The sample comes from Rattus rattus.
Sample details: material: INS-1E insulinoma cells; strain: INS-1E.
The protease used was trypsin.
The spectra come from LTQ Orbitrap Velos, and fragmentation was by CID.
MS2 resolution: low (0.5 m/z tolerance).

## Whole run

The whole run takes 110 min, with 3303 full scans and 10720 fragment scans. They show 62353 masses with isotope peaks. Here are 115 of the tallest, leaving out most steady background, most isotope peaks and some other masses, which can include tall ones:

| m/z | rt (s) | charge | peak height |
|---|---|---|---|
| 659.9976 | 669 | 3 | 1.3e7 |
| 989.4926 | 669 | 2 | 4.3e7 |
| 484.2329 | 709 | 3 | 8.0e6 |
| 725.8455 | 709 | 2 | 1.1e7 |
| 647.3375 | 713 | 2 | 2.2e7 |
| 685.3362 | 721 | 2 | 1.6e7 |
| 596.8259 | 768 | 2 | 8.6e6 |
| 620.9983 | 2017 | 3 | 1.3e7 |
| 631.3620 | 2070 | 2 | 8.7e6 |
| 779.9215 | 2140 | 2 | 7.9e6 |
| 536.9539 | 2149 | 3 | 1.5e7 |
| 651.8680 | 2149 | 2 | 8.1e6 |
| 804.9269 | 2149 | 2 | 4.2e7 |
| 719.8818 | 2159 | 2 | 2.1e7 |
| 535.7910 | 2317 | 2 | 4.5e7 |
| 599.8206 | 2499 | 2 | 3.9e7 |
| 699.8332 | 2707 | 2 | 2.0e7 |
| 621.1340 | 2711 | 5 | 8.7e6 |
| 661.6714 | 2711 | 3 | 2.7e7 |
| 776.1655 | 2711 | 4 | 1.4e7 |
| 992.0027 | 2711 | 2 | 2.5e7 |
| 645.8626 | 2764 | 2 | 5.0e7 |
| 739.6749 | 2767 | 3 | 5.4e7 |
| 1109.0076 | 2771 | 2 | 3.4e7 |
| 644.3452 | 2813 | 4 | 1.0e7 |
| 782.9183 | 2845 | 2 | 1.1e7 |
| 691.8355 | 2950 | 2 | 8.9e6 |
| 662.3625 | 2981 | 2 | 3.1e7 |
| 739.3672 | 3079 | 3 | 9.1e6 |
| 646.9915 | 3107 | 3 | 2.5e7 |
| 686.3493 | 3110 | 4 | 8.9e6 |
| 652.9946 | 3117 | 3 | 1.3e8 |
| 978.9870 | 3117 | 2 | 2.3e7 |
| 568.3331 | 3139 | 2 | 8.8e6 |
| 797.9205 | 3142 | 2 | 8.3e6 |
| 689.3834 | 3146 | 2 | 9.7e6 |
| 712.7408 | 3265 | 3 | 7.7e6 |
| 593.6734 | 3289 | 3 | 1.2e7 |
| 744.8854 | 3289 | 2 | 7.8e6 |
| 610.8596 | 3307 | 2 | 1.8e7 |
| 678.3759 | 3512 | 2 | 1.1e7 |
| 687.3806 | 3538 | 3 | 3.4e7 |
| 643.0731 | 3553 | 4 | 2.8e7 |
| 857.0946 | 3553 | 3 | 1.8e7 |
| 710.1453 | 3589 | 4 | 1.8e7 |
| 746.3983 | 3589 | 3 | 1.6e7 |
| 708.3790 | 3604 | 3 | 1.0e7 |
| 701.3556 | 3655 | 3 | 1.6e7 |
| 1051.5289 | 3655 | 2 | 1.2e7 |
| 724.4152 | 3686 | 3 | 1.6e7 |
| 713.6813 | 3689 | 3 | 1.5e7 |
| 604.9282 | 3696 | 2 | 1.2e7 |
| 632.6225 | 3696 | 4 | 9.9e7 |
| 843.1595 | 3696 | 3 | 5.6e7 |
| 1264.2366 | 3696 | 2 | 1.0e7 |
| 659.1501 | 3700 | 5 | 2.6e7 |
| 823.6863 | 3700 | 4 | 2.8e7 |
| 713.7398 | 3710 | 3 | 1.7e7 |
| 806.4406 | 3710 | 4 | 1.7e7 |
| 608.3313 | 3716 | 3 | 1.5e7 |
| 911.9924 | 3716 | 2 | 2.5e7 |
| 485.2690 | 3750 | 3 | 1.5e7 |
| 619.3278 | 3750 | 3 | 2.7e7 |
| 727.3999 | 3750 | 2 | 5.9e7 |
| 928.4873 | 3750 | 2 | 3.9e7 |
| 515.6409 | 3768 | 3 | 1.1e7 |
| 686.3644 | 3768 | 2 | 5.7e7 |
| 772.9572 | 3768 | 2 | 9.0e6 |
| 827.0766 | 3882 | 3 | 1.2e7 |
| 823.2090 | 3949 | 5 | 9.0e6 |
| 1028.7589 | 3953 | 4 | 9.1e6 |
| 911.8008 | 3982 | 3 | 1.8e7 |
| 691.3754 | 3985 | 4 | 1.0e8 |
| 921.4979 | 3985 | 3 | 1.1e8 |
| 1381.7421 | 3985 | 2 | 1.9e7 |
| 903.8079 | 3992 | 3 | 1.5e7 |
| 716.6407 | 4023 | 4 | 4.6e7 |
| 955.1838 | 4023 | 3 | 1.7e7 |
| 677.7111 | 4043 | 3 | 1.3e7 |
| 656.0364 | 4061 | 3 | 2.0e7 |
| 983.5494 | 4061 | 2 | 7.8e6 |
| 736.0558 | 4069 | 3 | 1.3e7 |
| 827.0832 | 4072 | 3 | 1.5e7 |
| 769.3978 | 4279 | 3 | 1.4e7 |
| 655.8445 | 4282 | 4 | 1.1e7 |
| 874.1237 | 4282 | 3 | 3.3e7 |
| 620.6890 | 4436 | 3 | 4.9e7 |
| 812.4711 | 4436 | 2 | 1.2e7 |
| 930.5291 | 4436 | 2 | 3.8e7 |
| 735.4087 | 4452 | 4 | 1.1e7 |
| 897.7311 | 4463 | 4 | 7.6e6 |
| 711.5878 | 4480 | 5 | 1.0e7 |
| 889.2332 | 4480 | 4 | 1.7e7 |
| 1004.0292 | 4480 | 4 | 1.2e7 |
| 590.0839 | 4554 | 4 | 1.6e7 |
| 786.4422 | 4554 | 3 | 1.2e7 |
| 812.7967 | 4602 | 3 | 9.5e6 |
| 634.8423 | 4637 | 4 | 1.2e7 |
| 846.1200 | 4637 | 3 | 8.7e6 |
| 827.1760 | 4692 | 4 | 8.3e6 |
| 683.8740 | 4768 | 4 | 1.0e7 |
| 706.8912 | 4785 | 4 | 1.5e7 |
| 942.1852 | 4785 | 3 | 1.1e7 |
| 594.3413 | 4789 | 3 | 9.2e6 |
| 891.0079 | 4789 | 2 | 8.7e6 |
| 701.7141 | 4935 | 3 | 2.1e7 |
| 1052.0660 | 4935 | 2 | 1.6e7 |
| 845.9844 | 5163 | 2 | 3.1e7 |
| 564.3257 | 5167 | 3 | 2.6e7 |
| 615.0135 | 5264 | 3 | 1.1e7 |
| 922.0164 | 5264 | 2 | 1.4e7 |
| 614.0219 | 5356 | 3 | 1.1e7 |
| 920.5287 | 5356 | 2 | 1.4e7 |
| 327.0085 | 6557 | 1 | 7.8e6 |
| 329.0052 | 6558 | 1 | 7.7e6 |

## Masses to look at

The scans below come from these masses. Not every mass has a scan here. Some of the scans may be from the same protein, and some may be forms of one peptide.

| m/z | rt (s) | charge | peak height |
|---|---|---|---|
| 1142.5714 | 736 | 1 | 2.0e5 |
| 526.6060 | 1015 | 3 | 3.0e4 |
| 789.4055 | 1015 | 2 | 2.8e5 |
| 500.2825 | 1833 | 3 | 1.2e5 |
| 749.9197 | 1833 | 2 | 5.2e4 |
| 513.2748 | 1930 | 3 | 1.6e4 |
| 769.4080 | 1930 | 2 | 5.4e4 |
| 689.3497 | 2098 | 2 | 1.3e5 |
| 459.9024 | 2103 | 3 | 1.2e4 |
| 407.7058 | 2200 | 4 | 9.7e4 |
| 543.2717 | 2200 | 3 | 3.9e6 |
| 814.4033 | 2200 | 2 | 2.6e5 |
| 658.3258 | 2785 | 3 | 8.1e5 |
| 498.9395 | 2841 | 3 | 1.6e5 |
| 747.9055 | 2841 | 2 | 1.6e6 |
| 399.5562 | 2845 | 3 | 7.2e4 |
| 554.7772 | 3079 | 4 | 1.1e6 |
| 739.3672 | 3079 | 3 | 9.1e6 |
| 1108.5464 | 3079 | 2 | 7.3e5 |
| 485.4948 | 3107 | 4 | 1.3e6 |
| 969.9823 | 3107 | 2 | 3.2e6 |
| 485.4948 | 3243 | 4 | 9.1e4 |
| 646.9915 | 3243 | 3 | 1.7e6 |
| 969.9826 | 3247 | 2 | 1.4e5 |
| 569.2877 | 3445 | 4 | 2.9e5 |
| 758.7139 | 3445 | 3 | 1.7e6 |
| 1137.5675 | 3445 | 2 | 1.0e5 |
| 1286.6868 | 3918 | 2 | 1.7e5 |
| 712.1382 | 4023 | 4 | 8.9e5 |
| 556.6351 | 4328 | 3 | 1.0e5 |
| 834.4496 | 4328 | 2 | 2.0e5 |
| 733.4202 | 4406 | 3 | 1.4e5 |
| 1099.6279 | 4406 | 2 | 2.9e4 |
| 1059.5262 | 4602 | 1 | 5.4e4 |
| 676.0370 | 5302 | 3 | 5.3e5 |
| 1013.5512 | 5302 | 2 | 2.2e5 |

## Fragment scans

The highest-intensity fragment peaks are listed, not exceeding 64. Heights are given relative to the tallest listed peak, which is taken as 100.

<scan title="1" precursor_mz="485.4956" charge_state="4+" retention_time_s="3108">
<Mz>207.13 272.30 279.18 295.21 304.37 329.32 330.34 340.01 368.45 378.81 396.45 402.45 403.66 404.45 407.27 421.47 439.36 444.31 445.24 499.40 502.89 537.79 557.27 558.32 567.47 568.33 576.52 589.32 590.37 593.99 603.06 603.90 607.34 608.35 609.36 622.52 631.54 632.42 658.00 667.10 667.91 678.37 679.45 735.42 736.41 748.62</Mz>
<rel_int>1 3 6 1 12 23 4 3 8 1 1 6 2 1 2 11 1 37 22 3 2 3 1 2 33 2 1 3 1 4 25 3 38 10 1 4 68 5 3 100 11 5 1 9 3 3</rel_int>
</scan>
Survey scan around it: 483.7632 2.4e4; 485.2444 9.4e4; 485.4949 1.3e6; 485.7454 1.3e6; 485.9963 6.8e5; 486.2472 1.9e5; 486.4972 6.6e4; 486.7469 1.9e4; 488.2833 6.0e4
Ion assignments: y2+ +PR 272.30, y3+ +G 329.32, y4+ +D 444.31, y5+ +Y 607.34, y5++ 304.37, y6+ +A 678.37, y7+ +G 735.42, y7++ 368.45, b6++ 502.89, b7++ +E 567.47, b8++ +A 603.06, b9++ +G 631.54, b10++ +A 667.10, b11++ +Y 748.62, y5-H2O+ 589.32, b8-H2O++ 593.99, b9-H2O++ 622.52, b10-H2O++ 658.00, y5-H2O+ 13C 590.37, y5+ 13C 608.35, y6+ 13C 679.45, y7+ 13C 736.41
Peptide matches:
- [iTRAQ8plex]-IFRD[Dehydrated]GEEAGAYDGPR | tentative
- [iTRAQ8plex]-IFRDGE[Dehydrated]EAGAYDGPR | speculative
- [iTRAQ8plex]-IFRDGEE[Dehydrated]AGAYDGPR | speculative

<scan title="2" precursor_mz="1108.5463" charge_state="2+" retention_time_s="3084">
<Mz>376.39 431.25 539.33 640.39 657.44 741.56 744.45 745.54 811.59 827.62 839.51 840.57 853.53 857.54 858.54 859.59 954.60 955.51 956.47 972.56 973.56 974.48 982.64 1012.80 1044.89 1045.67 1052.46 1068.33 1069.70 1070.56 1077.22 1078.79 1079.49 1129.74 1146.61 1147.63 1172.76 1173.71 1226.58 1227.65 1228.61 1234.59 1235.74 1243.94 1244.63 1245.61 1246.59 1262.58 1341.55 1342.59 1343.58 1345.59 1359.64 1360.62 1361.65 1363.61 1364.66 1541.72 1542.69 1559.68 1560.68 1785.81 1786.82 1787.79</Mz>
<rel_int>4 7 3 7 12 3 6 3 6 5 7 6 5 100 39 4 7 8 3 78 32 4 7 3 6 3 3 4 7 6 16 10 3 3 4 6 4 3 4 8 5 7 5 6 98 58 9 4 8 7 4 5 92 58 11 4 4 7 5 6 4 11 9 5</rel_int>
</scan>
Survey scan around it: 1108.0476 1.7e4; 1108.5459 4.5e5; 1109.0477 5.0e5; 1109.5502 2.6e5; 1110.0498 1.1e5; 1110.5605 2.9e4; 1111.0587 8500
Ion assignments: y3+ +QQR 431.25, y5+ +PE 657.44, y6+ +S 744.45, y7+ +L 857.54, y8+ +D 972.56, y10+ +FD 1234.59, y11+ +E 1363.61, b1+ +[iTRAQ8plex]-A 376.39, b2+ +Y 539.33, b5+ +TGR 853.53, b6+ +E 982.64, b7+ +F 1129.74, b8+ +D 1244.63, b9+ +D 1359.64, b13+ 1785.81, y8-NH3+ 955.51, y11-H2O+ 1345.59, b8-H2O+ 1226.58, b8-NH3+ 1227.65, b9-H2O+ 1341.55, b11-H2O+ 1541.72, y6+ 13C 745.54, y7+ 13C 858.54, y8-NH3+ 13C 956.47, y8+ 13C 973.56, b8-NH3+ 13C 1228.61, y10+ 13C 1235.74, b8+ 13C 1245.61, b9+ 13C 1360.62, y11+ 13C 1364.66, b13+ 13C 1786.82
Peptide matches:
- [iTRAQ8plex]-AYTGREFDDLSPEQQR | firm

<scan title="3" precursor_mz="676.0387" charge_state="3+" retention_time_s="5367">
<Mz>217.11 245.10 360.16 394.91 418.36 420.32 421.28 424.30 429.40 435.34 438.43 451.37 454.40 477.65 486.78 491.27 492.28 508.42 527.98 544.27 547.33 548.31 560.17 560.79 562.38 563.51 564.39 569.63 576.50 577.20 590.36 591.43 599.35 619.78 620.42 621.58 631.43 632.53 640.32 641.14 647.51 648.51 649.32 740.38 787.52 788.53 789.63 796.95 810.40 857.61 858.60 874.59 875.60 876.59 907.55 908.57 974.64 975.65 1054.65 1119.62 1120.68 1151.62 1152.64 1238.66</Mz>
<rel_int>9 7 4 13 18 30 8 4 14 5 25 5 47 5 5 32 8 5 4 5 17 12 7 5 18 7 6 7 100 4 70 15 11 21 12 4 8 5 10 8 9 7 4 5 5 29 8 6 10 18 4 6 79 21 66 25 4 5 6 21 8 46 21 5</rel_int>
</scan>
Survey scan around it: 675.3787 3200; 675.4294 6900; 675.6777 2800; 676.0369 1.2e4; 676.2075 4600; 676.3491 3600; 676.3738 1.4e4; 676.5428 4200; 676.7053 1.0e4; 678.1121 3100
Ion assignments: y3+ +IM[Oxidation]R 435.34, y4+ +L 548.31, y6+ +FD 810.40, y7+ +P 907.55, y7++ 454.40, y8+ +F 1054.65, y8++ 527.98, y9+ +P 1151.62, y9++ 576.50, y10+ +S 1238.66, y10++ 619.78, y12++ +QI 740.38, b1+ +[iTRAQ8plex]-L 418.36, b2+ +E 547.33, b4+ +QI 788.53, b4++ 394.91, b5+ +S 875.60, b5++ 438.43, b7+ +PF 1119.62, b5-H2O+ 857.61, b11-H2O++ 787.52, a3+ 647.51, b4+ 13C 789.63, b5+ 13C 876.59, y7+ 13C 908.57, b7+ 13C 1120.68, y9+ 13C 1152.64
Peptide matches:
- [iTRAQ8plex]-LEQISPFPFDLIM[Oxidation]R | firm

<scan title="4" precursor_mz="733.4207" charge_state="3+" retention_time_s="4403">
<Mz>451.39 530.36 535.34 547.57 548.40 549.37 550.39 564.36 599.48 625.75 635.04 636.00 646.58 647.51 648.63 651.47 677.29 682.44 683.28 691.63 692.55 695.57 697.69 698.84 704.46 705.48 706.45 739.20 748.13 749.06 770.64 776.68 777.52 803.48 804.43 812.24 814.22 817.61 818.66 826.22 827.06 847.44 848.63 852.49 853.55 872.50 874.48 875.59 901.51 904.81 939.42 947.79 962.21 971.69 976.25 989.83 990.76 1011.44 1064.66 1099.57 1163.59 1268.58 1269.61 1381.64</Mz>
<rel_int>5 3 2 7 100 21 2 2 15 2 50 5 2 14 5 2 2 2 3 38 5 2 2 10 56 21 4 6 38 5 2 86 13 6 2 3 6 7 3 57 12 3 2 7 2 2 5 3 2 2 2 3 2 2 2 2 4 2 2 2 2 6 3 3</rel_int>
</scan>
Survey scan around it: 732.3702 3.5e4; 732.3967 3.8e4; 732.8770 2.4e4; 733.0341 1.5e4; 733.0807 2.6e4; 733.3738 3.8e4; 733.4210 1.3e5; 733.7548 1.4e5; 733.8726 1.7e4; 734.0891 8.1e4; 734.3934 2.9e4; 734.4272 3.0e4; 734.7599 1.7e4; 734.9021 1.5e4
Ion assignments: y1+ +K[iTRAQ8plex] 451.39, y2+ +P 548.40, y3+ +V 647.51, y4+ +G 704.46, y5+ +I 817.61, b2+ +[iTRAQ8plex]-TE 535.34, b5+ +AVF 852.49, b6+ +S 939.42, b8++ +EE 599.48, b9+ +A 1268.58, b9++ 635.04, b10+ +L 1381.64, b10++ 691.63, b11++ +I 748.13, b12++ +G 776.68, b13++ +V 826.22, b14++ +P 874.48, y2-H2O+ 530.36, b10-H2O++ 682.44, y2+ 13C 549.37, y3+ 13C 648.63, y5+ 13C 818.66, b5+ 13C 853.55, b9+ 13C 1269.61
Peptide matches:
- [iTRAQ8plex]-TEAVFSEEALIGVPK[iTRAQ8plex] | firm

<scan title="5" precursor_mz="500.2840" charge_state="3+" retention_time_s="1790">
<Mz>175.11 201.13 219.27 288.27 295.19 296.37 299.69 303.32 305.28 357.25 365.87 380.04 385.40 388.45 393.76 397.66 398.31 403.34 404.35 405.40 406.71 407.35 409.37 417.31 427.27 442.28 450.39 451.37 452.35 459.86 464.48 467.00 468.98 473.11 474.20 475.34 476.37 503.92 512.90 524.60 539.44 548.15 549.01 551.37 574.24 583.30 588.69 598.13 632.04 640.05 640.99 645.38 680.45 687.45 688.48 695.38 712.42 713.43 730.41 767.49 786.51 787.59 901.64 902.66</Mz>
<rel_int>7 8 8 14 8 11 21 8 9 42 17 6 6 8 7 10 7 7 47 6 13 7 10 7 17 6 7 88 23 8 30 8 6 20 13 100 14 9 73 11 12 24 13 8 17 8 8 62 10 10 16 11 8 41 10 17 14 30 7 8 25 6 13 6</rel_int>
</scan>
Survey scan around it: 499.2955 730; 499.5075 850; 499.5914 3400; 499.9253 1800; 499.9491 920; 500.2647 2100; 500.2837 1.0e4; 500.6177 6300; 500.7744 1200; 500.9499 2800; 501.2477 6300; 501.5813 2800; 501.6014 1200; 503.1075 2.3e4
Ion assignments: y1+ +K[iTRAQ8plex] 451.37, y2++ +M[Oxidation] 299.69, y3+ +D 713.43, y3++ 357.25, y4++ +V 406.71, y5++ +D 464.48, y6++ +P 512.90, b1+ +[iTRAQ8plex]-V 404.35, b2+ +A 475.34, b4+ +PD 687.45, b5+ +V 786.51, b5++ 393.76, b6+ +D 901.64, y3-H2O+ 695.38, y6-H2O++ 503.92, y7-H2O++ 539.44, b6-H2O++ 442.28, b1+ 13C 405.40, y1+ 13C 452.35, b2+ 13C 476.37, b4+ 13C 688.48, b5+ 13C 787.59, b6+ 13C 902.66
Peptide matches:
- [iTRAQ8plex]-VAPDVDM[Oxidation]K[iTRAQ8plex] | firm

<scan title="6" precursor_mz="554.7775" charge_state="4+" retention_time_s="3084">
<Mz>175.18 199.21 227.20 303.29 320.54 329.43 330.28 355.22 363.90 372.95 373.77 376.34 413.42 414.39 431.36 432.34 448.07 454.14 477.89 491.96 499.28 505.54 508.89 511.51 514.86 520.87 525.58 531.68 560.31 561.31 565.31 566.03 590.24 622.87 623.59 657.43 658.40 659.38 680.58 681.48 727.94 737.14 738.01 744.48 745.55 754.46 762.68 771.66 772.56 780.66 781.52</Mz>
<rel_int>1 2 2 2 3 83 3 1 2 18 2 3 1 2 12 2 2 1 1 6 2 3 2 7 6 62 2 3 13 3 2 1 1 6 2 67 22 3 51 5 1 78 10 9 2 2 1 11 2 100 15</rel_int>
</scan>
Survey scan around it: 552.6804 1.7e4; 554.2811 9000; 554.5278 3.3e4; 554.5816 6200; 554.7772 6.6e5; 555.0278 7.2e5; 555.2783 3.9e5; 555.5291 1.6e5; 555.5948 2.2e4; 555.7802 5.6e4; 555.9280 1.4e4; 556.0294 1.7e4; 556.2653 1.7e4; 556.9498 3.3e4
The same neutral mass as scan 2, at another charge and at about the same time. Recurring here: that scan's b1+, y3+, y5+ and y6+.
Ion assignments: y2+ +QR 303.29, y3+ +Q 431.36, y4+ +E 560.31, y5+ +P 657.43, y5++ 329.43, y6+ +S 744.48, y6++ 372.95, b1+ +[iTRAQ8plex]-A 376.34, b6++ 491.96, b8++ +FD 622.87, b9++ +D 680.58, b10++ +L 737.14, b11++ +S 780.66, b11-H2O++ 771.66, a2+ 511.51, y3+ 13C 432.34, y4+ 13C 561.31, y5+ 13C 658.40, y6+ 13C 745.55
Peptide matches:
- [iTRAQ8plex]-AYTGREFDDLSPEQQR | firm

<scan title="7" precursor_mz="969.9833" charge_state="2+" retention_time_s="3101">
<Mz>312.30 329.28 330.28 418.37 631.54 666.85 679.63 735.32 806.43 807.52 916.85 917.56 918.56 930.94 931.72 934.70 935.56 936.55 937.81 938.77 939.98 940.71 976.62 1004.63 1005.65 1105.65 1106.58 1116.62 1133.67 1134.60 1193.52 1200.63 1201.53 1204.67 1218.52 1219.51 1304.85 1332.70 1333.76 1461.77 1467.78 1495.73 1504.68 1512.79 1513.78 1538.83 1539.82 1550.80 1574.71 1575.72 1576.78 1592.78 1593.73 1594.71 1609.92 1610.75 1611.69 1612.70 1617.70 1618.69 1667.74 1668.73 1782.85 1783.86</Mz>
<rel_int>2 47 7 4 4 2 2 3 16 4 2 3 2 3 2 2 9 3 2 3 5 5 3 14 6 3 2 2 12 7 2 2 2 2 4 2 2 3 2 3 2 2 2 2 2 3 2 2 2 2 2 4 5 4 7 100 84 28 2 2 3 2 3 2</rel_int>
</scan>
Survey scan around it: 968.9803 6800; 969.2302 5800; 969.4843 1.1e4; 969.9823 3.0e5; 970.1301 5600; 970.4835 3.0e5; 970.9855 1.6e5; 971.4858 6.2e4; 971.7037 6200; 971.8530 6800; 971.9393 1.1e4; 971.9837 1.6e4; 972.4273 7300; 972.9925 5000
Ion assignments: y3+ +GPR 329.28, y7+ 735.32, y8+ +A 806.43, y9+ +E 935.56, y12+ +D[Dehydrated]GE 1218.52, b1+ +[iTRAQ8plex]-I 418.37, b6+ 1004.63, b7+ +E 1133.67, b8+ +A 1204.67, b9++ +G 631.54, b10+ +A 1332.70, b11+ +Y 1495.73, b12+ +D 1610.75, b13+ +G 1667.74, y3-NH3+ 312.30, y9-H2O+ 917.56, b7-NH3+ 1116.62, b12-H2O+ 1592.78, b12-NH3+ 1593.73, a6+ 976.62, a7+ 1105.65, a10+ 1304.85, y8+ 13C 807.52, y9+ 13C 936.55, b6+ 13C 1005.65, b7+ 13C 1134.60, y12+ 13C 1219.51, b10+ 13C 1333.76, b12-NH3+ 13C 1594.71, b12+ 13C 1611.69, b13+ 13C 1668.73
Peptide matches:
- [iTRAQ8plex]-IFRD[Dehydrated]GEEAGAYDGPR | tentative
- [iTRAQ8plex]-IFRDGE[Dehydrated]EAGAYDGPR | speculative

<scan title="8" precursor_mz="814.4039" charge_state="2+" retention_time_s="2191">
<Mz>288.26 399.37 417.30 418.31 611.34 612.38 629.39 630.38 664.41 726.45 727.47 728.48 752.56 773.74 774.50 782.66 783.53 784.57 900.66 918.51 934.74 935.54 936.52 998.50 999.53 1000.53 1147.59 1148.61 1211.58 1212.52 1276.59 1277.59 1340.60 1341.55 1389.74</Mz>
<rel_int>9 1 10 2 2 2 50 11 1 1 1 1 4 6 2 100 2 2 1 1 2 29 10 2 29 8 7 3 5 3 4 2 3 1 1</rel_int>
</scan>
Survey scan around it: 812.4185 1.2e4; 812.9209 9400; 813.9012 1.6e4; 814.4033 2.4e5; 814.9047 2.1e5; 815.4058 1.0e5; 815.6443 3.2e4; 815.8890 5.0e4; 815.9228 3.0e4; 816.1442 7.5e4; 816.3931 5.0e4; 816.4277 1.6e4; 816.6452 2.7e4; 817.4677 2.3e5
Ion assignments: y2+ +LR 288.26, y3+ +E 417.30, y5+ +PD 629.39, b5+ 999.53, b7+ +PD 1211.58, b8+ +E 1340.60, y5-H2O+ 611.34, y3+ 13C 418.31, y5+ 13C 630.38, b5+ 13C 1000.53, b7+ 13C 1212.52, b8+ 13C 1341.55
Peptide matches:
- [iTRAQ8plex]-FM[Oxidation]ERDPDELR | firm

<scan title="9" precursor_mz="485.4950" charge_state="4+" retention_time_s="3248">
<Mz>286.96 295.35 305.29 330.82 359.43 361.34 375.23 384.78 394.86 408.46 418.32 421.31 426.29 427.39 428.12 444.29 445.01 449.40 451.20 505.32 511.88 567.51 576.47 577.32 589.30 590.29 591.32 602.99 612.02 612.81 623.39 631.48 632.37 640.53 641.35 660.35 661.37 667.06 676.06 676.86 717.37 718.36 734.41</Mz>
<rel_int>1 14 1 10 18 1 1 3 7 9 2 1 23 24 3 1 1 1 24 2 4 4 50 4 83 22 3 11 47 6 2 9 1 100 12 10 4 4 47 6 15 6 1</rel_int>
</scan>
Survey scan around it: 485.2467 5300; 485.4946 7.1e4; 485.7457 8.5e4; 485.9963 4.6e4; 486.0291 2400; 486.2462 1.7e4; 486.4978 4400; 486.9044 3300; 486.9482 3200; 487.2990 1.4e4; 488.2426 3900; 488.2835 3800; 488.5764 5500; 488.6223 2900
Ion assignments: y4+ 426.29, y5+ +Y 589.30, y5++ 295.35, y6+ +A 660.35, y6++ 330.82, y7+ +G 717.37, y7++ 359.43, y8++ +A 394.86, b6++ 511.88, b7++ +E 576.47, b8++ +A 612.02, b9++ +G 640.53, b10++ +A 676.06, b7-H2O++ 567.51, b8-H2O++ 602.99, b9-H2O++ 631.48, b10-H2O++ 667.06, y5+ 13C 590.29, y6+ 13C 661.37, y7+ 13C 718.36
Peptide matches:
- [iTRAQ8plex]-IFRDGEEAGAYD[Dehydrated]GPR | good

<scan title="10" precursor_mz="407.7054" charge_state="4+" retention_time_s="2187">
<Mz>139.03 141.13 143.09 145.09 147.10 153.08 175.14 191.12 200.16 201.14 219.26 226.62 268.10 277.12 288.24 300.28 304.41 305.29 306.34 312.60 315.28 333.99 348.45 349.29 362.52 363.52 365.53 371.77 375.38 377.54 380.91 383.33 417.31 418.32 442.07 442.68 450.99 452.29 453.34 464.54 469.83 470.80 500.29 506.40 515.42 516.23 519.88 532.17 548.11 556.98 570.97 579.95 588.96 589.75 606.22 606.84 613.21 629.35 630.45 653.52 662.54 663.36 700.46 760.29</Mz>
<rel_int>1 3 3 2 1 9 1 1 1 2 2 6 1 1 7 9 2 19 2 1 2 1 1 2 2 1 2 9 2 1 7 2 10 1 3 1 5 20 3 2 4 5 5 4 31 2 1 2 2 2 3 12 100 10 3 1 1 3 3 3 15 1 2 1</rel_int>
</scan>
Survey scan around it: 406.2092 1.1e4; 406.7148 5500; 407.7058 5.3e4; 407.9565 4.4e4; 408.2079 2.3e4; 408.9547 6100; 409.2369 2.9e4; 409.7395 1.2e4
Same neutral mass as scan 8, in a different charge state and at about the same time. The peaks in common include scan 8's y2+, y3+ and y5+.
Ion assignments: y2+ +LR 288.24, y3+ +E 417.31, y5+ +PD 629.35, y5++ 315.28, y7++ +RD 450.99, y8++ +E 515.42, y9++ +M[Oxidation] 588.96, b1+ +[iTRAQ8plex]-F 452.29, b2++ +M[Oxidation] 300.28, b5++ +ERD 500.29, b7++ +PD 606.22, y9-H2O++ 579.95, y3+ 13C 418.32, b1+ 13C 453.34
Peptide matches:
- [iTRAQ8plex]-FM[Oxidation]ERDPDELR | firm

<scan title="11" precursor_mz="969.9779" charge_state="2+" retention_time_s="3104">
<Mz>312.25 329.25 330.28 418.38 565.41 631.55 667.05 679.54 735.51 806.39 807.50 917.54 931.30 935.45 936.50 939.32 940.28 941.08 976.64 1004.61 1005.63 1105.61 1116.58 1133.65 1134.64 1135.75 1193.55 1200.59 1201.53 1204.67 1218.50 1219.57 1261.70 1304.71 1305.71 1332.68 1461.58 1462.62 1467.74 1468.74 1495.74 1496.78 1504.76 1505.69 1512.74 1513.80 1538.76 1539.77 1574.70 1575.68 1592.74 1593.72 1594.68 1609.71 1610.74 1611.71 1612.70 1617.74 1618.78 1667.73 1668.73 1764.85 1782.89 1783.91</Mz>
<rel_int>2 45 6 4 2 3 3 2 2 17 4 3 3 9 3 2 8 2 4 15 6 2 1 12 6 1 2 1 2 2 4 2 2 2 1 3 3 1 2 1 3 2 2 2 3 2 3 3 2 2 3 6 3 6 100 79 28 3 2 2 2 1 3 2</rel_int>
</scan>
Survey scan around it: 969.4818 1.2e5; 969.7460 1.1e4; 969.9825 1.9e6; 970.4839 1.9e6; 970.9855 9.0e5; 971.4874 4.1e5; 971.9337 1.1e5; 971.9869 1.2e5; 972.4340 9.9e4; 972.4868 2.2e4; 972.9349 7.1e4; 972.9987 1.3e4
Ion assignments: y3+ +GPR 329.25, y8+ 806.39, y9+ +E 935.45, y12+ +D[Dehydrated]GE 1218.50, b1+ +[iTRAQ8plex]-I 418.38, b2+ +F 565.41, b6+ 1004.61, b7+ +E 1133.65, b8+ +A 1204.67, b9+ +G 1261.70, b9++ 631.55, b10+ +A 1332.68, b10++ 667.05, b11+ +Y 1495.74, b12+ +D 1610.74, b13+ +G 1667.73, b14+ +P 1764.85, y3-NH3+ 312.25, y9-H2O+ 917.54, y14-NH3+ 1504.76, b7-NH3+ 1116.58, b12-H2O+ 1592.74, b12-NH3+ 1593.72, a6+ 976.64, a7+ 1105.61, a11+ 1467.74, y8+ 13C 807.50, y9+ 13C 936.50, b6+ 13C 1005.63, b7+ 13C 1134.64, y12+ 13C 1219.57, b11+ 13C 1496.78, y14-NH3+ 13C 1505.69, b12-NH3+ 13C 1594.68, b12+ 13C 1611.71, b13+ 13C 1668.73
Peptide matches:
- [iTRAQ8plex]-IFRD[Dehydrated]GEEAGAYDGPR | tentative
- [iTRAQ8plex]-IFRDGE[Dehydrated]EAGAYDGPR | speculative

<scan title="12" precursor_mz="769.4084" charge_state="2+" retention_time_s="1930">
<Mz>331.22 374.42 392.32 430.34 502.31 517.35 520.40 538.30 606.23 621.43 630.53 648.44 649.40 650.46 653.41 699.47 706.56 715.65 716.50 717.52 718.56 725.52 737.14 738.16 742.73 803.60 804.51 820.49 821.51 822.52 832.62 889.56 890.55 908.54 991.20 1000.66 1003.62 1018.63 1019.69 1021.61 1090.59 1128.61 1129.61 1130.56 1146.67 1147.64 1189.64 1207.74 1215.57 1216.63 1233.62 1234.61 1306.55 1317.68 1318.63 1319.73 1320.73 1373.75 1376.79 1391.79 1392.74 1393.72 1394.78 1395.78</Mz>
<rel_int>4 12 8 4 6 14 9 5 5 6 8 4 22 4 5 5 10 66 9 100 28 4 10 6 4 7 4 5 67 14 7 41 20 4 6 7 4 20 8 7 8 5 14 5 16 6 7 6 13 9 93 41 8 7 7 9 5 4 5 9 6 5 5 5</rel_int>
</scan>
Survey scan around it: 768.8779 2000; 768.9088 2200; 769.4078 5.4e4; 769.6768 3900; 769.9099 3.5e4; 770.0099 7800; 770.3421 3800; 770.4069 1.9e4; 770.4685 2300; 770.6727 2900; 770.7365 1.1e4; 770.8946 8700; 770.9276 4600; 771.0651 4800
Ion assignments: y3+ +VGR 331.22, y4+ +V 430.34, y5+ +S 517.35, y6+ +I 630.53, y7+ +S 717.52, y8+ +D 832.62, y9+ +G 889.56, y10+ +E 1018.63, y11+ +Q 1146.67, b1+ +[iTRAQ8plex]-S 392.32, b2+ +Q 520.40, b3+ +E 649.40, b4+ +G 706.56, b5+ +D 821.51, b6+ +S 908.54, b7+ +I 1021.61, b9+ +SV 1207.74, y7-H2O+ 699.47, y10-H2O+ 1000.66, y11-H2O+ 1128.61, y11-NH3+ 1129.61, b2-H2O+ 502.31, b5-H2O+ 803.60, b7-H2O+ 1003.62, b8-H2O+ 1090.59, b9-H2O+ 1189.64, a3+ 621.43, b3+ 13C 650.46, y7+ 13C 718.56, b5+ 13C 822.52, y10+ 13C 1019.69, y11-NH3+ 13C 1130.56, y11+ 13C 1147.64
Peptide matches:
- [iTRAQ8plex]-SQEGDSISVVGR | firm

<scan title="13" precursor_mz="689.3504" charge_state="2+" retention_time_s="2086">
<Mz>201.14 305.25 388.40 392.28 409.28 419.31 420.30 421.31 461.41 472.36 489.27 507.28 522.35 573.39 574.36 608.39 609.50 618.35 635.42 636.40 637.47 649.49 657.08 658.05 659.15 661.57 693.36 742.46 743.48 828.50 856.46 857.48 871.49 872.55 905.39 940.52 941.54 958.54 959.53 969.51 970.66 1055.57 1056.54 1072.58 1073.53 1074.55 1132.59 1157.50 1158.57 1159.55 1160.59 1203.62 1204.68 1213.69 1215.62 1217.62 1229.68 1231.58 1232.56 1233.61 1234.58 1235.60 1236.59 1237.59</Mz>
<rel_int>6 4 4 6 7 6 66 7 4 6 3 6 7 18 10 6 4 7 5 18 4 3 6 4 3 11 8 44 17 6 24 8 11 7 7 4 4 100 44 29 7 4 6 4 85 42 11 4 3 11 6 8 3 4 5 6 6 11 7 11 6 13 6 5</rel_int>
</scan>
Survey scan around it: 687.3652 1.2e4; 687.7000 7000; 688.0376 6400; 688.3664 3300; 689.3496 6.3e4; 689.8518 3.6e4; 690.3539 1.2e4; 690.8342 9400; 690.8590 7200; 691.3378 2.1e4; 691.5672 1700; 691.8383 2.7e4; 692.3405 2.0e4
Ion assignments: y3+ +YAR 409.28, y4+ +I 522.35, y6+ +GY 742.46, y7+ +E 871.49, y8+ +S 958.54, b1+ +[iTRAQ8plex]-D 420.30, b2+ +S 507.28, b3+ +E 636.40, b4+ +G 693.36, b5+ +Y 856.46, b6+ +I 969.51, b7+ +Y 1132.59, b8+ +A 1203.62, y8-H2O+ 940.52, b2-H2O+ 489.27, b3-H2O+ 618.35, a3+ 608.39, a5+ 828.50, b1+ 13C 421.31, b3+ 13C 637.47, y6+ 13C 743.48, b5+ 13C 857.48, y7+ 13C 872.55, y8+ 13C 959.53, b6+ 13C 970.66, b8+ 13C 1204.68
Peptide matches:
- [iTRAQ8plex]-DSEGYIYAR | firm

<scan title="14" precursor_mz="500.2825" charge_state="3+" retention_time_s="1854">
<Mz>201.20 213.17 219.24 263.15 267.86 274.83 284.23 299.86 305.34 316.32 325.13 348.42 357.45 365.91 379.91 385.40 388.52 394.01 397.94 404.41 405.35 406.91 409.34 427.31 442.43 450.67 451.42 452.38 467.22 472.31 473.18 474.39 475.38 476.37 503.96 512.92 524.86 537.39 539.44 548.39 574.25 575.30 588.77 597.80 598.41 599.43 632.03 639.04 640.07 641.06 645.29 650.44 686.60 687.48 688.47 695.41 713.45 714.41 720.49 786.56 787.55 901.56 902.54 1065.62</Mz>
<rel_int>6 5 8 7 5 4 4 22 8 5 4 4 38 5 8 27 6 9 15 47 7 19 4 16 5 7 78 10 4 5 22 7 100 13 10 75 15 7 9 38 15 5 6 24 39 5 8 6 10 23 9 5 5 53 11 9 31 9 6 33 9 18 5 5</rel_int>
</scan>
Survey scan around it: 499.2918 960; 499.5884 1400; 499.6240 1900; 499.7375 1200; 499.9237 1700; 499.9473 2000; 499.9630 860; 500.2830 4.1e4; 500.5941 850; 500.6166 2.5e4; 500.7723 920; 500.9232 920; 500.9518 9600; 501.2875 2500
The same precursor as scan 5. Recurring here: that scan's b5++, b6+, y1+, y2++, y3+, y3++, y4++ and y6++.
Ion assignments: y1+ +K[iTRAQ8plex] 451.42, y2+ +M[Oxidation] 598.41, y2++ 299.86, y3+ +D 713.45, y3++ 357.45, y4++ +V 406.91, y6++ +PD 512.92, y7++ +A 548.39, b1+ +[iTRAQ8plex]-V 404.41, b2+ +A 475.38, b4+ +PD 687.48, b5+ +V 786.56, b5++ 394.01, b6+ +D 901.56, b7++ +M[Oxidation] 524.86, y3-H2O+ 695.41, y4-H2O++ 397.94, y6-H2O++ 503.96, y7-H2O++ 539.44, b6-H2O++ 442.43, b1+ 13C 405.35, y1+ 13C 452.38, b2+ 13C 476.37, y2+ 13C 599.43, b4+ 13C 688.47, y3+ 13C 714.41, b5+ 13C 787.55, b6+ 13C 902.54
Peptide matches:
- [iTRAQ8plex]-VAPDVDM[Oxidation]K[iTRAQ8plex] | firm

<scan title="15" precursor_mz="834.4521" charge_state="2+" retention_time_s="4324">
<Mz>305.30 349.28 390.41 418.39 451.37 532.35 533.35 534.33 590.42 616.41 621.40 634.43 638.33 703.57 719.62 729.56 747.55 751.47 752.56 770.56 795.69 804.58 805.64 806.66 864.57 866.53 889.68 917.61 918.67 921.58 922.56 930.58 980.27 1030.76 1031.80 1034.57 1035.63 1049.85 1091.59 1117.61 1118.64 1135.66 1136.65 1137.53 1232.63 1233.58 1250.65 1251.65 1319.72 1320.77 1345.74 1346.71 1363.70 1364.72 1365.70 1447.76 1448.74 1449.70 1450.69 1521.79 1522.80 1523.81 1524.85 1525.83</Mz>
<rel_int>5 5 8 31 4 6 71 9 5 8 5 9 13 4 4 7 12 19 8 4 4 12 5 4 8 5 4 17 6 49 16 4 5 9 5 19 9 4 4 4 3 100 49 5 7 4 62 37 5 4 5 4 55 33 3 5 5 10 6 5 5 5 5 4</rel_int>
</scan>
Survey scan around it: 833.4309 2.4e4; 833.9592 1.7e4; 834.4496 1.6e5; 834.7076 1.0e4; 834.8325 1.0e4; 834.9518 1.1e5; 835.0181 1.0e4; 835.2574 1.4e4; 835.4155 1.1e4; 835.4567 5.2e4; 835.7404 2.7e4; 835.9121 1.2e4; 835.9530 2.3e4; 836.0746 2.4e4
Ion assignments: y3+ +SSR 349.28, y5+ +C[Carbamidomethyl]E 638.33, y6+ +L 751.47, y7+ +L 864.57, y8+ +G 921.58, y9+ +L 1034.57, y10+ +T 1135.66, y11+ +D 1250.65, b1+ +[iTRAQ8plex]-I 418.39, b2+ +D 533.35, b3+ +T 634.43, b4+ +L 747.55, b5+ +G 804.58, b6+ +L 917.61, b7+ +L 1030.76, b9+ +C[Carbamidomethyl]E 1319.72, y5-NH3+ 621.40, y10-H2O+ 1117.61, y11-H2O+ 1232.63, b3-H2O+ 616.41, b4-H2O+ 729.56, a1+ 390.41, a4+ 719.62, a6+ 889.68, b2+ 13C 534.33, y6+ 13C 752.56, b5+ 13C 805.64, b6+ 13C 918.67, y8+ 13C 922.56, b7+ 13C 1031.80, y9+ 13C 1035.63, y10+ 13C 1136.65, y11+ 13C 1251.65, b9+ 13C 1320.77
Peptide matches:
- [iTRAQ8plex]-IDTLGLLC[Carbamidomethyl]ESSR | firm

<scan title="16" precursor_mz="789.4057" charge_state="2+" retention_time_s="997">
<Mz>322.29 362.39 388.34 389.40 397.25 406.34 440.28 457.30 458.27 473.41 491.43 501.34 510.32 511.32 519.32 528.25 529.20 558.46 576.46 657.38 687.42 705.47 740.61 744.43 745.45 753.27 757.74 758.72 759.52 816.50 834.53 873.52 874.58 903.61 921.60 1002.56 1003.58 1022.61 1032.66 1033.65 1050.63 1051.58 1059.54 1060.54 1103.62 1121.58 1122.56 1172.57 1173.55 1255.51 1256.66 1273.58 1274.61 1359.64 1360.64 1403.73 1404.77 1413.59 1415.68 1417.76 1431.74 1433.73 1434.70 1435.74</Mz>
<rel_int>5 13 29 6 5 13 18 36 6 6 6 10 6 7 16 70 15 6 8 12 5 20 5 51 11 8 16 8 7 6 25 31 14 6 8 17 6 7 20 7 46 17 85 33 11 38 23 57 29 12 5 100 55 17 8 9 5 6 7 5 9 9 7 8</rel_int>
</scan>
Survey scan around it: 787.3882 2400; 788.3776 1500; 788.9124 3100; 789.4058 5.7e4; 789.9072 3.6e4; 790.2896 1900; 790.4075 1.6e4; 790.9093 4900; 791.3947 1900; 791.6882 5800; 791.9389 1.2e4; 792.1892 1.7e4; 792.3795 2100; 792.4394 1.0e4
Ion assignments: y4+ 457.30, y5+ +A 528.25, y6+ +E 657.38, y7+ +S 744.43, y8+ +E 873.52, y9+ +E 1002.56, y10+ +G 1059.54, y11+ +L 1172.57, b1+ +[iTRAQ8plex]-T 406.34, b2+ +L 519.32, b3+ +G 576.46, b4+ +E 705.47, b5+ +E 834.53, b6+ +S 921.60, b7+ +E 1050.63, b8+ +A 1121.58, b11+ +PGQ 1403.73, y4-NH3+ 440.28, y5-H2O+ 510.32, y5-NH3+ 511.32, b2-H2O+ 501.34, b3-H2O+ 558.46, b4-H2O+ 687.42, b5-H2O+ 816.50, b6-H2O+ 903.61, b7-H2O+ 1032.66, b8-H2O+ 1103.62, a2+ 491.43, a7+ 1022.61, y4+ 13C 458.27, y5+ 13C 529.20, y7+ 13C 745.45, y8+ 13C 874.58, y9+ 13C 1003.58, b7-H2O+ 13C 1033.65, b7+ 13C 1051.58, y10+ 13C 1060.54, b8+ 13C 1122.56, y11+ 13C 1173.55, b11+ 13C 1404.77
Peptide matches:
- [iTRAQ8plex]-TLGEESEAPGQR | firm

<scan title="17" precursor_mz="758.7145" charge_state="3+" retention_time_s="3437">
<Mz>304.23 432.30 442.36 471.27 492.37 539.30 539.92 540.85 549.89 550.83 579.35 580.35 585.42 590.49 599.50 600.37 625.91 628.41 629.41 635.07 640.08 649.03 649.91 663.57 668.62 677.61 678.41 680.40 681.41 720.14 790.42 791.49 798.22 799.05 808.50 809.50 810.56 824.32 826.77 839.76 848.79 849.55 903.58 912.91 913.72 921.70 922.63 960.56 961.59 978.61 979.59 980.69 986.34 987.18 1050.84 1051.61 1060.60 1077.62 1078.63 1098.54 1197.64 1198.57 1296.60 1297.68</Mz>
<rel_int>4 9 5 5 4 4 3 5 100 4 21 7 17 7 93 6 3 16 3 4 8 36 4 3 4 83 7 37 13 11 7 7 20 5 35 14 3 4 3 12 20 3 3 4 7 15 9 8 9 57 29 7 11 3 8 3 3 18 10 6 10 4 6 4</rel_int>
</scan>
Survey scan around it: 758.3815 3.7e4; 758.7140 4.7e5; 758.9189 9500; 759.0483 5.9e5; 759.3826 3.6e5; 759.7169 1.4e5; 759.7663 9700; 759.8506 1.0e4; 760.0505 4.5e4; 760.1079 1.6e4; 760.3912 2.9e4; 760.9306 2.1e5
Ion assignments: y2+ +ER 304.23, y3+ +Q 432.30, y4+ +F 579.35, y5+ +T 680.40, y6+ +Q 808.50, y8+ +GL 978.61, y9+ +V 1077.62, y9++ 539.30, b1+ +[iTRAQ8plex]-H 442.36, b3+ +GE 628.41, b6++ +PEE 492.37, b7+ +D 1098.54, b7++ 549.89, b8+ +V 1197.64, b8++ 599.50, b9+ +V 1296.60, b9++ 649.03, b10++ +G 677.61, b12++ +LQ 798.22, b13++ +T 848.79, b15++ +FQ 986.34, b16++ +E 1050.84, y6-H2O+ 790.42, y7-H2O+ 903.58, y8-H2O+ 960.56, y8-NH3+ 961.59, y9-NH3+ 1060.60, b13-H2O++ 839.76, a2+ 471.27, y7+ or b14++ 921.70, y4+ 13C 580.35, b3+ 13C 629.41, y5+ 13C 681.41, y6+ 13C 809.50, y8+ 13C 979.59, y9+ 13C 1078.63, b8+ 13C 1198.57, b9+ 13C 1297.68
Peptide matches:
- [iTRAQ8plex]-HGEPEEDVVGLQTFQER | firm

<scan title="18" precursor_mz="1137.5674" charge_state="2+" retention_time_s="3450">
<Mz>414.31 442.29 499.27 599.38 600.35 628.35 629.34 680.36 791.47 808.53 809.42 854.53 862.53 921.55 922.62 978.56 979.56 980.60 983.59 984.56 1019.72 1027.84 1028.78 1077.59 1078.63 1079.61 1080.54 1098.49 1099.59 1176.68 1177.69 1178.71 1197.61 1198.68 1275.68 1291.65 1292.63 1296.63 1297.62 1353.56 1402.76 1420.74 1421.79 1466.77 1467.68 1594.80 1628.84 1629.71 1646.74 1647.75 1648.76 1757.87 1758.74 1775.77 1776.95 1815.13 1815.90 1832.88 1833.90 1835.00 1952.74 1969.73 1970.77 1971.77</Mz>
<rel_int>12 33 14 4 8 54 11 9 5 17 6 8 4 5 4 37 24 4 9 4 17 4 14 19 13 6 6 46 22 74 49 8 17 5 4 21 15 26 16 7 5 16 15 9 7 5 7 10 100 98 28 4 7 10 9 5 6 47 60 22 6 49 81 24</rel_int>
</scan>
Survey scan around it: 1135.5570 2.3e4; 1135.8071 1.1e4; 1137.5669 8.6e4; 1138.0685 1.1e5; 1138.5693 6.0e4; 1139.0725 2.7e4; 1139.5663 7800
The same neutral mass as scan 17, at another charge and at about the same time. The peaks in common include that scan's b7+, b8+, b8++, b9+, y5+, y6+, y8+ and y9+.
Ion assignments: y5+ 680.36, y6+ +Q 808.53, y7+ +L 921.55, y8+ +G 978.56, y9+ +V 1077.59, y10+ +V 1176.68, y11+ +D 1291.65, y12+ +E 1420.74, y14+ +PE 1646.74, y15+ +E 1775.77, y16+ +G 1832.88, b1+ +[iTRAQ8plex]-H 442.29, b2+ +G 499.27, b3+ +E 628.35, b5+ +PE 854.53, b6+ +E 983.59, b7+ +D 1098.49, b8+ +V 1197.61, b8++ 599.38, b9+ +V 1296.63, b10+ +G 1353.56, b11+ +L 1466.77, b12+ +Q 1594.80, y6-NH3+ 791.47, y12-H2O+ 1402.76, y14-H2O+ 1628.84, y14-NH3+ 1629.71, y15-H2O+ 1757.87, y15-NH3+ 1758.74, a1+ 414.31, a3+ 600.35, b3+ 13C 629.34, y6+ 13C 809.42, y7+ 13C 922.62, y8+ 13C 979.56, b6+ 13C 984.56, y9+ 13C 1078.63, b7+ 13C 1099.59, y10+ 13C 1177.69, b8+ 13C 1198.68, y11+ 13C 1292.63, b9+ 13C 1297.62, y12+ 13C 1421.79, b11+ 13C 1467.68, y14+ 13C 1647.75, y15+ 13C 1776.95, y16+ 13C 1833.90
Peptide matches:
- [iTRAQ8plex]-HGEPEEDVVGLQTFQER | firm

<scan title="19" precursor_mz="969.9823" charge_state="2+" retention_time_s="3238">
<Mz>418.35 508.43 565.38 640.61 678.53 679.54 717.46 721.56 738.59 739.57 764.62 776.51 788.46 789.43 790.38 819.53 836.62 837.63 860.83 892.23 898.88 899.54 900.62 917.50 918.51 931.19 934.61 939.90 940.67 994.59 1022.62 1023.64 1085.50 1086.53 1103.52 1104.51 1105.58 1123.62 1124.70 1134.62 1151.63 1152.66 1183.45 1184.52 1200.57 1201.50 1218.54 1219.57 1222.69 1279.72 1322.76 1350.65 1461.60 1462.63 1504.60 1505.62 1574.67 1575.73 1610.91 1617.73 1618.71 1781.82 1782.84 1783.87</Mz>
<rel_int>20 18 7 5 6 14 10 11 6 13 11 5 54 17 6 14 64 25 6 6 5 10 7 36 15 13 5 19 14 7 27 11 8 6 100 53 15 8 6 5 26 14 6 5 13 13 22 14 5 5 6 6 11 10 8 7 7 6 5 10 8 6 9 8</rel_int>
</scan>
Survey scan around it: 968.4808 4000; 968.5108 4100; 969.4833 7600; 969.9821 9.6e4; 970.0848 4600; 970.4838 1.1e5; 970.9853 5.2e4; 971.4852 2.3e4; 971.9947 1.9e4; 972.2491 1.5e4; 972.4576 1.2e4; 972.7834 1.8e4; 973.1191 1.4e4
Ion assignments: none
Peptide matches: unidentified

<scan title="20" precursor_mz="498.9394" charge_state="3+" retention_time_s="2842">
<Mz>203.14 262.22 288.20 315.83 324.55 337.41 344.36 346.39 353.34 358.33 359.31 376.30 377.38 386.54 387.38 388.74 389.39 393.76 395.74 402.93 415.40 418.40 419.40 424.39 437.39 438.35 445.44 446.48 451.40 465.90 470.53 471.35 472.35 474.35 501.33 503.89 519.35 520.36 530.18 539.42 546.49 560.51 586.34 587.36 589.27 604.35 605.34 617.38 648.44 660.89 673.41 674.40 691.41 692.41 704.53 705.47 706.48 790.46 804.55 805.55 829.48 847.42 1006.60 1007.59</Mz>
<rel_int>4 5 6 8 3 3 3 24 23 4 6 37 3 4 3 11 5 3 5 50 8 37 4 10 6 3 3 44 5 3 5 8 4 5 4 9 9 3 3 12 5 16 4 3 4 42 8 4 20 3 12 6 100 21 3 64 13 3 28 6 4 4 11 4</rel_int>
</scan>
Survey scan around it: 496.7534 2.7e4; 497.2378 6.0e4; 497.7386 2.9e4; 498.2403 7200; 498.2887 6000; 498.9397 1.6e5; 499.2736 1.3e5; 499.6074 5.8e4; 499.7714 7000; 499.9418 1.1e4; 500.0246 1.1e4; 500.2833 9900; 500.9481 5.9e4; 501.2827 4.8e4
Ion assignments: y2+ +SR 262.22, y3+ +N 376.30, y5+ +DI 604.35, y6+ +S 691.41, y6++ 346.39, y7+ +V 790.46, y7++ 395.74, y8+ +G 847.42, y8++ 424.39, y10++ +TE 539.42, b1+ +[iTRAQ8plex]-I 418.40, b2+ +T 519.35, b3+ +E 648.44, b4+ +G 705.47, b4++ 353.34, b5+ +V 804.55, b5++ 402.93, b6++ +S 446.48, b7+ +D 1006.60, b7++ 503.89, b8++ +I 560.51, b9++ +N 617.38, b10++ +S 660.89, y3-H2O+ 358.33, y4-H2O+ 471.35, y5-H2O+ 586.34, y6-H2O+ 673.41, y8-H2O+ 829.48, y3+ 13C 377.38, b1+ 13C 419.40, b2+ 13C 520.36, y5+ 13C 605.34, y6+ 13C 692.41, b4+ 13C 706.48, b5+ 13C 805.55, b7+ 13C 1007.59
Peptide matches:
- [iTRAQ8plex]-ITEGVSDINSR | firm

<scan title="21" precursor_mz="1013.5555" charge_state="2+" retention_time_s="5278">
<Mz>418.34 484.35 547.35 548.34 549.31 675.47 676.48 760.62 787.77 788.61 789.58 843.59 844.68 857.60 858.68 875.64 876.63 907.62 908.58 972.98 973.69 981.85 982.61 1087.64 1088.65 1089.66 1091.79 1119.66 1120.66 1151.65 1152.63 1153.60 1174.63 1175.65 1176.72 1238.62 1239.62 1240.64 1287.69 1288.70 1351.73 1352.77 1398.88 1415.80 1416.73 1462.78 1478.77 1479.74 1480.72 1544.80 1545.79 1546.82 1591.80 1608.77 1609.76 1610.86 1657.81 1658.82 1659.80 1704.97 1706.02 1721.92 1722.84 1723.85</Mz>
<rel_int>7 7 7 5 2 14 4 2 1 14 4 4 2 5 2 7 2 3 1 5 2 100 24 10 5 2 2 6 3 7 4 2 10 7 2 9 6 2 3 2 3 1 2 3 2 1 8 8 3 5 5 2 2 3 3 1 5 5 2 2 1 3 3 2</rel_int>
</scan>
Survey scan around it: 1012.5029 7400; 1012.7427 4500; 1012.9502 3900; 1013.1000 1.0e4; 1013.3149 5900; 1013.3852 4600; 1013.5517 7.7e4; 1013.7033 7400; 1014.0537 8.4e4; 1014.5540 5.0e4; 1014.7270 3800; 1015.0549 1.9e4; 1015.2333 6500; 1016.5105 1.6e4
The same neutral mass as scan 3, in a different charge state. Recurring here: scan 3's b2+, b4+, b5+, b7+, y4+, y7+, y9+ and y10+.
Ion assignments: y4+ 548.34, y7+ +PFD 907.62, y9+ +PF 1151.65, y10+ +S 1238.62, y11+ +I 1351.73, y13+ +EQ 1608.77, b1+ +[iTRAQ8plex]-L 418.34, b2+ +E 547.35, b3+ +Q 675.47, b4+ +I 788.61, b5+ +S 875.64, b7+ +PF 1119.66, b10+ +PFD 1478.77, b12+ +LI 1704.97, y12-NH3+ 1462.78, b5-H2O+ 857.60, a4+ 760.62, y4+ 13C 549.31, b4+ 13C 789.58, b5-H2O+ 13C 858.68, b5+ 13C 876.63, y7+ 13C 908.58, b7+ 13C 1120.66, y9+ 13C 1152.63, y10+ 13C 1239.62, y11+ 13C 1352.77, y13+ 13C 1609.76, b12+ 13C 1706.02
Peptide matches:
- [iTRAQ8plex]-LEQISPFPFDLIM[Oxidation]R | firm

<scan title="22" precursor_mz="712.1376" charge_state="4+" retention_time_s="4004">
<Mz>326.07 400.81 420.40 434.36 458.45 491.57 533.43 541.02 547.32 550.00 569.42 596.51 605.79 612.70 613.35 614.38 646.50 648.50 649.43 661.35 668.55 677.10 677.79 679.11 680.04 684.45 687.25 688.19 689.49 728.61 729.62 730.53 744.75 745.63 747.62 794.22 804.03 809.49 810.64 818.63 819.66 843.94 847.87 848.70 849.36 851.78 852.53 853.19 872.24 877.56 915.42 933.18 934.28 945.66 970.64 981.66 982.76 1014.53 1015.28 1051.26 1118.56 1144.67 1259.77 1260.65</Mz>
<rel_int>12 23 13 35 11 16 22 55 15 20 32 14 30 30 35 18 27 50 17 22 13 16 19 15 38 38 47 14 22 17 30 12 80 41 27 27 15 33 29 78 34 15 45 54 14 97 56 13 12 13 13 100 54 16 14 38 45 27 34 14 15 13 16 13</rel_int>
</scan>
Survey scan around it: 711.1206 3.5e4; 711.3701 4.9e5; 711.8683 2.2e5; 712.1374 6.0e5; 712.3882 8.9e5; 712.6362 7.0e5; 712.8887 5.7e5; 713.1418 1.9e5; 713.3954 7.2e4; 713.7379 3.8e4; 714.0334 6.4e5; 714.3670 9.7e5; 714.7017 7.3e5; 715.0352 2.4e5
Ion assignments: none
Peptide matches: no peptide assigned

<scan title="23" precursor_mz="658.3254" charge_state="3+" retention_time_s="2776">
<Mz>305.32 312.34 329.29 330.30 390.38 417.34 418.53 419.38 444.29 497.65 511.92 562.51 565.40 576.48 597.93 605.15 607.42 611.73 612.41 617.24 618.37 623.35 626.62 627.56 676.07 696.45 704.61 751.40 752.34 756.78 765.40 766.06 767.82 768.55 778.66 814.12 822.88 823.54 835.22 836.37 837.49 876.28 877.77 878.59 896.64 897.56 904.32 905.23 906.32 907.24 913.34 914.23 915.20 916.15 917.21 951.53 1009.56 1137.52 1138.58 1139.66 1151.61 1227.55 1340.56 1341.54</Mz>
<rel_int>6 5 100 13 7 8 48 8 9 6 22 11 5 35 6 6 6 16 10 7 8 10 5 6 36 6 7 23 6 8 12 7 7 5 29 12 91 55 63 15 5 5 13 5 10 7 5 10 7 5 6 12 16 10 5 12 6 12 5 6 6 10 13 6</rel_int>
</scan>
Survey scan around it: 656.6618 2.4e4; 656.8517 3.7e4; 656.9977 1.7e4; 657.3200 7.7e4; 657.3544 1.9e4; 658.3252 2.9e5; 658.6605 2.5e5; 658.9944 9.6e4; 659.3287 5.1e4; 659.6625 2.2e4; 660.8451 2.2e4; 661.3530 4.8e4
Ion assignments: none
Peptide matches: not identified

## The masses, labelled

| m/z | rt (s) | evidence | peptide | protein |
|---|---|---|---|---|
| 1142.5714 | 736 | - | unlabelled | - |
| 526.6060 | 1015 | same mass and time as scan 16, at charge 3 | [iTRAQ8plex]-TLGEESEAPGQR | Eif4g1 |
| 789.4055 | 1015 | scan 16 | [iTRAQ8plex]-TLGEESEAPGQR | Eif4g1 |
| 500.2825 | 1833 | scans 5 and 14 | [iTRAQ8plex]-VAPDVDM[Oxidation]K[iTRAQ8plex] | Acy1a (or a close relative) |
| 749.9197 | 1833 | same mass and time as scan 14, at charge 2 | [iTRAQ8plex]-VAPDVDM[Oxidation]K[iTRAQ8plex] | Acy1a (or a close relative) |
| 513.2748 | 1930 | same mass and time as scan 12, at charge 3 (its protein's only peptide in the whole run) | [iTRAQ8plex]-SQEGDSISVVGR | Cpd (rests on one peptide) |
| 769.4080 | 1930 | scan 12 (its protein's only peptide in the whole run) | [iTRAQ8plex]-SQEGDSISVVGR | Cpd (rests on one peptide) |
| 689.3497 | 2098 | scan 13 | [iTRAQ8plex]-DSEGYIYAR | Acy1a |
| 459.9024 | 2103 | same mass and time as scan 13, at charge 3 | [iTRAQ8plex]-DSEGYIYAR | Acy1a |
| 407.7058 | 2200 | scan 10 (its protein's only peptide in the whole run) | [iTRAQ8plex]-FM[Oxidation]ERDPDELR | Uchl3 (rests on one peptide) |
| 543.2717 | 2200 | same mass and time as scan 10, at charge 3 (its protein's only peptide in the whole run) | [iTRAQ8plex]-FM[Oxidation]ERDPDELR | Uchl3 (rests on one peptide) |
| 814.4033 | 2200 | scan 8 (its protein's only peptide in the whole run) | [iTRAQ8plex]-FM[Oxidation]ERDPDELR | Uchl3 (rests on one peptide) |
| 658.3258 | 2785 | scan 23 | unlabelled | - |
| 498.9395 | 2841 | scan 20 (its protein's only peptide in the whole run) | [iTRAQ8plex]-ITEGVSDINSR | Uevld (rests on one peptide) |
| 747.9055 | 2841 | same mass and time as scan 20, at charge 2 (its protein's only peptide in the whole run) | [iTRAQ8plex]-ITEGVSDINSR | Uevld (rests on one peptide) |
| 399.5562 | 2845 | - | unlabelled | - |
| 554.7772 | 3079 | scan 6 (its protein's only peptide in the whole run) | [iTRAQ8plex]-AYTGREFDDLSPEQQR | Atp2a3 (rests on one peptide) |
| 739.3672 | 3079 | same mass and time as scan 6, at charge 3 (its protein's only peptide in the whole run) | [iTRAQ8plex]-AYTGREFDDLSPEQQR | Atp2a3 (rests on one peptide) |
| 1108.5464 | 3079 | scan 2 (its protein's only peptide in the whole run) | [iTRAQ8plex]-AYTGREFDDLSPEQQR | Atp2a3 (rests on one peptide) |
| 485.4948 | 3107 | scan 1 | [iTRAQ8plex]-IFRD[Dehydrated]GEEAGAYDGPR (site uncertain) | Pdia3 |
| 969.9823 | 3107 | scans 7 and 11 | [iTRAQ8plex]-IFRD[Dehydrated]GEEAGAYDGPR (site uncertain) | Pdia3 |
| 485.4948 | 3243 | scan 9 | [iTRAQ8plex]-IFRDGEEAGAYD[Dehydrated]GPR | Pdia3 |
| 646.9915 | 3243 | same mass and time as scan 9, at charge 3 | [iTRAQ8plex]-IFRDGEEAGAYD[Dehydrated]GPR | Pdia3 |
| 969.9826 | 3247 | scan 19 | unlabelled | - |
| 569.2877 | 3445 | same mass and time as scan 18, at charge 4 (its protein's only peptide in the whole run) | [iTRAQ8plex]-HGEPEEDVVGLQTFQER | Nup155 (rests on one peptide) |
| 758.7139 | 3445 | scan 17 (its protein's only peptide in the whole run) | [iTRAQ8plex]-HGEPEEDVVGLQTFQER | Nup155 (rests on one peptide) |
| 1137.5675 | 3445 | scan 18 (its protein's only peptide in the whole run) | [iTRAQ8plex]-HGEPEEDVVGLQTFQER | Nup155 (rests on one peptide) |
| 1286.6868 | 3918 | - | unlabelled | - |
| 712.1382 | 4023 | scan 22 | unlabelled | - |
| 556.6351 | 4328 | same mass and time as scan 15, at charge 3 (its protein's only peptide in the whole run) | [iTRAQ8plex]-IDTLGLLC[Carbamidomethyl]ESSR | Thada (rests on one peptide) |
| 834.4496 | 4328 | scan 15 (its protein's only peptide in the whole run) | [iTRAQ8plex]-IDTLGLLC[Carbamidomethyl]ESSR | Thada (rests on one peptide) |
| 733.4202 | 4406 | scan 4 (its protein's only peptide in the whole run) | [iTRAQ8plex]-TEAVFSEEALIGVPK[iTRAQ8plex] | Mecr (rests on one peptide) |
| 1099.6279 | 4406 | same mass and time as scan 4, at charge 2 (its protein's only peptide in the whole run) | [iTRAQ8plex]-TEAVFSEEALIGVPK[iTRAQ8plex] | Mecr (rests on one peptide) |
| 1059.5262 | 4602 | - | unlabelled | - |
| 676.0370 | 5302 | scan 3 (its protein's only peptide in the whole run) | [iTRAQ8plex]-LEQISPFPFDLIM[Oxidation]R | Ogdhl (rests on one peptide) |
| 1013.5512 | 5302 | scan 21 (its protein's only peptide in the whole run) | [iTRAQ8plex]-LEQISPFPFDLIM[Oxidation]R | Ogdhl (rests on one peptide) |

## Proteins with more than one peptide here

- Scans 5, 13 and 14: 2 peptides of Aminoacylase-1A (Acy1a, Q6AYS7, Rattus norvegicus). These scans cover residues 101-109 and 277-284 of its 408 residues. 1 of the peptides could also come from a close relative.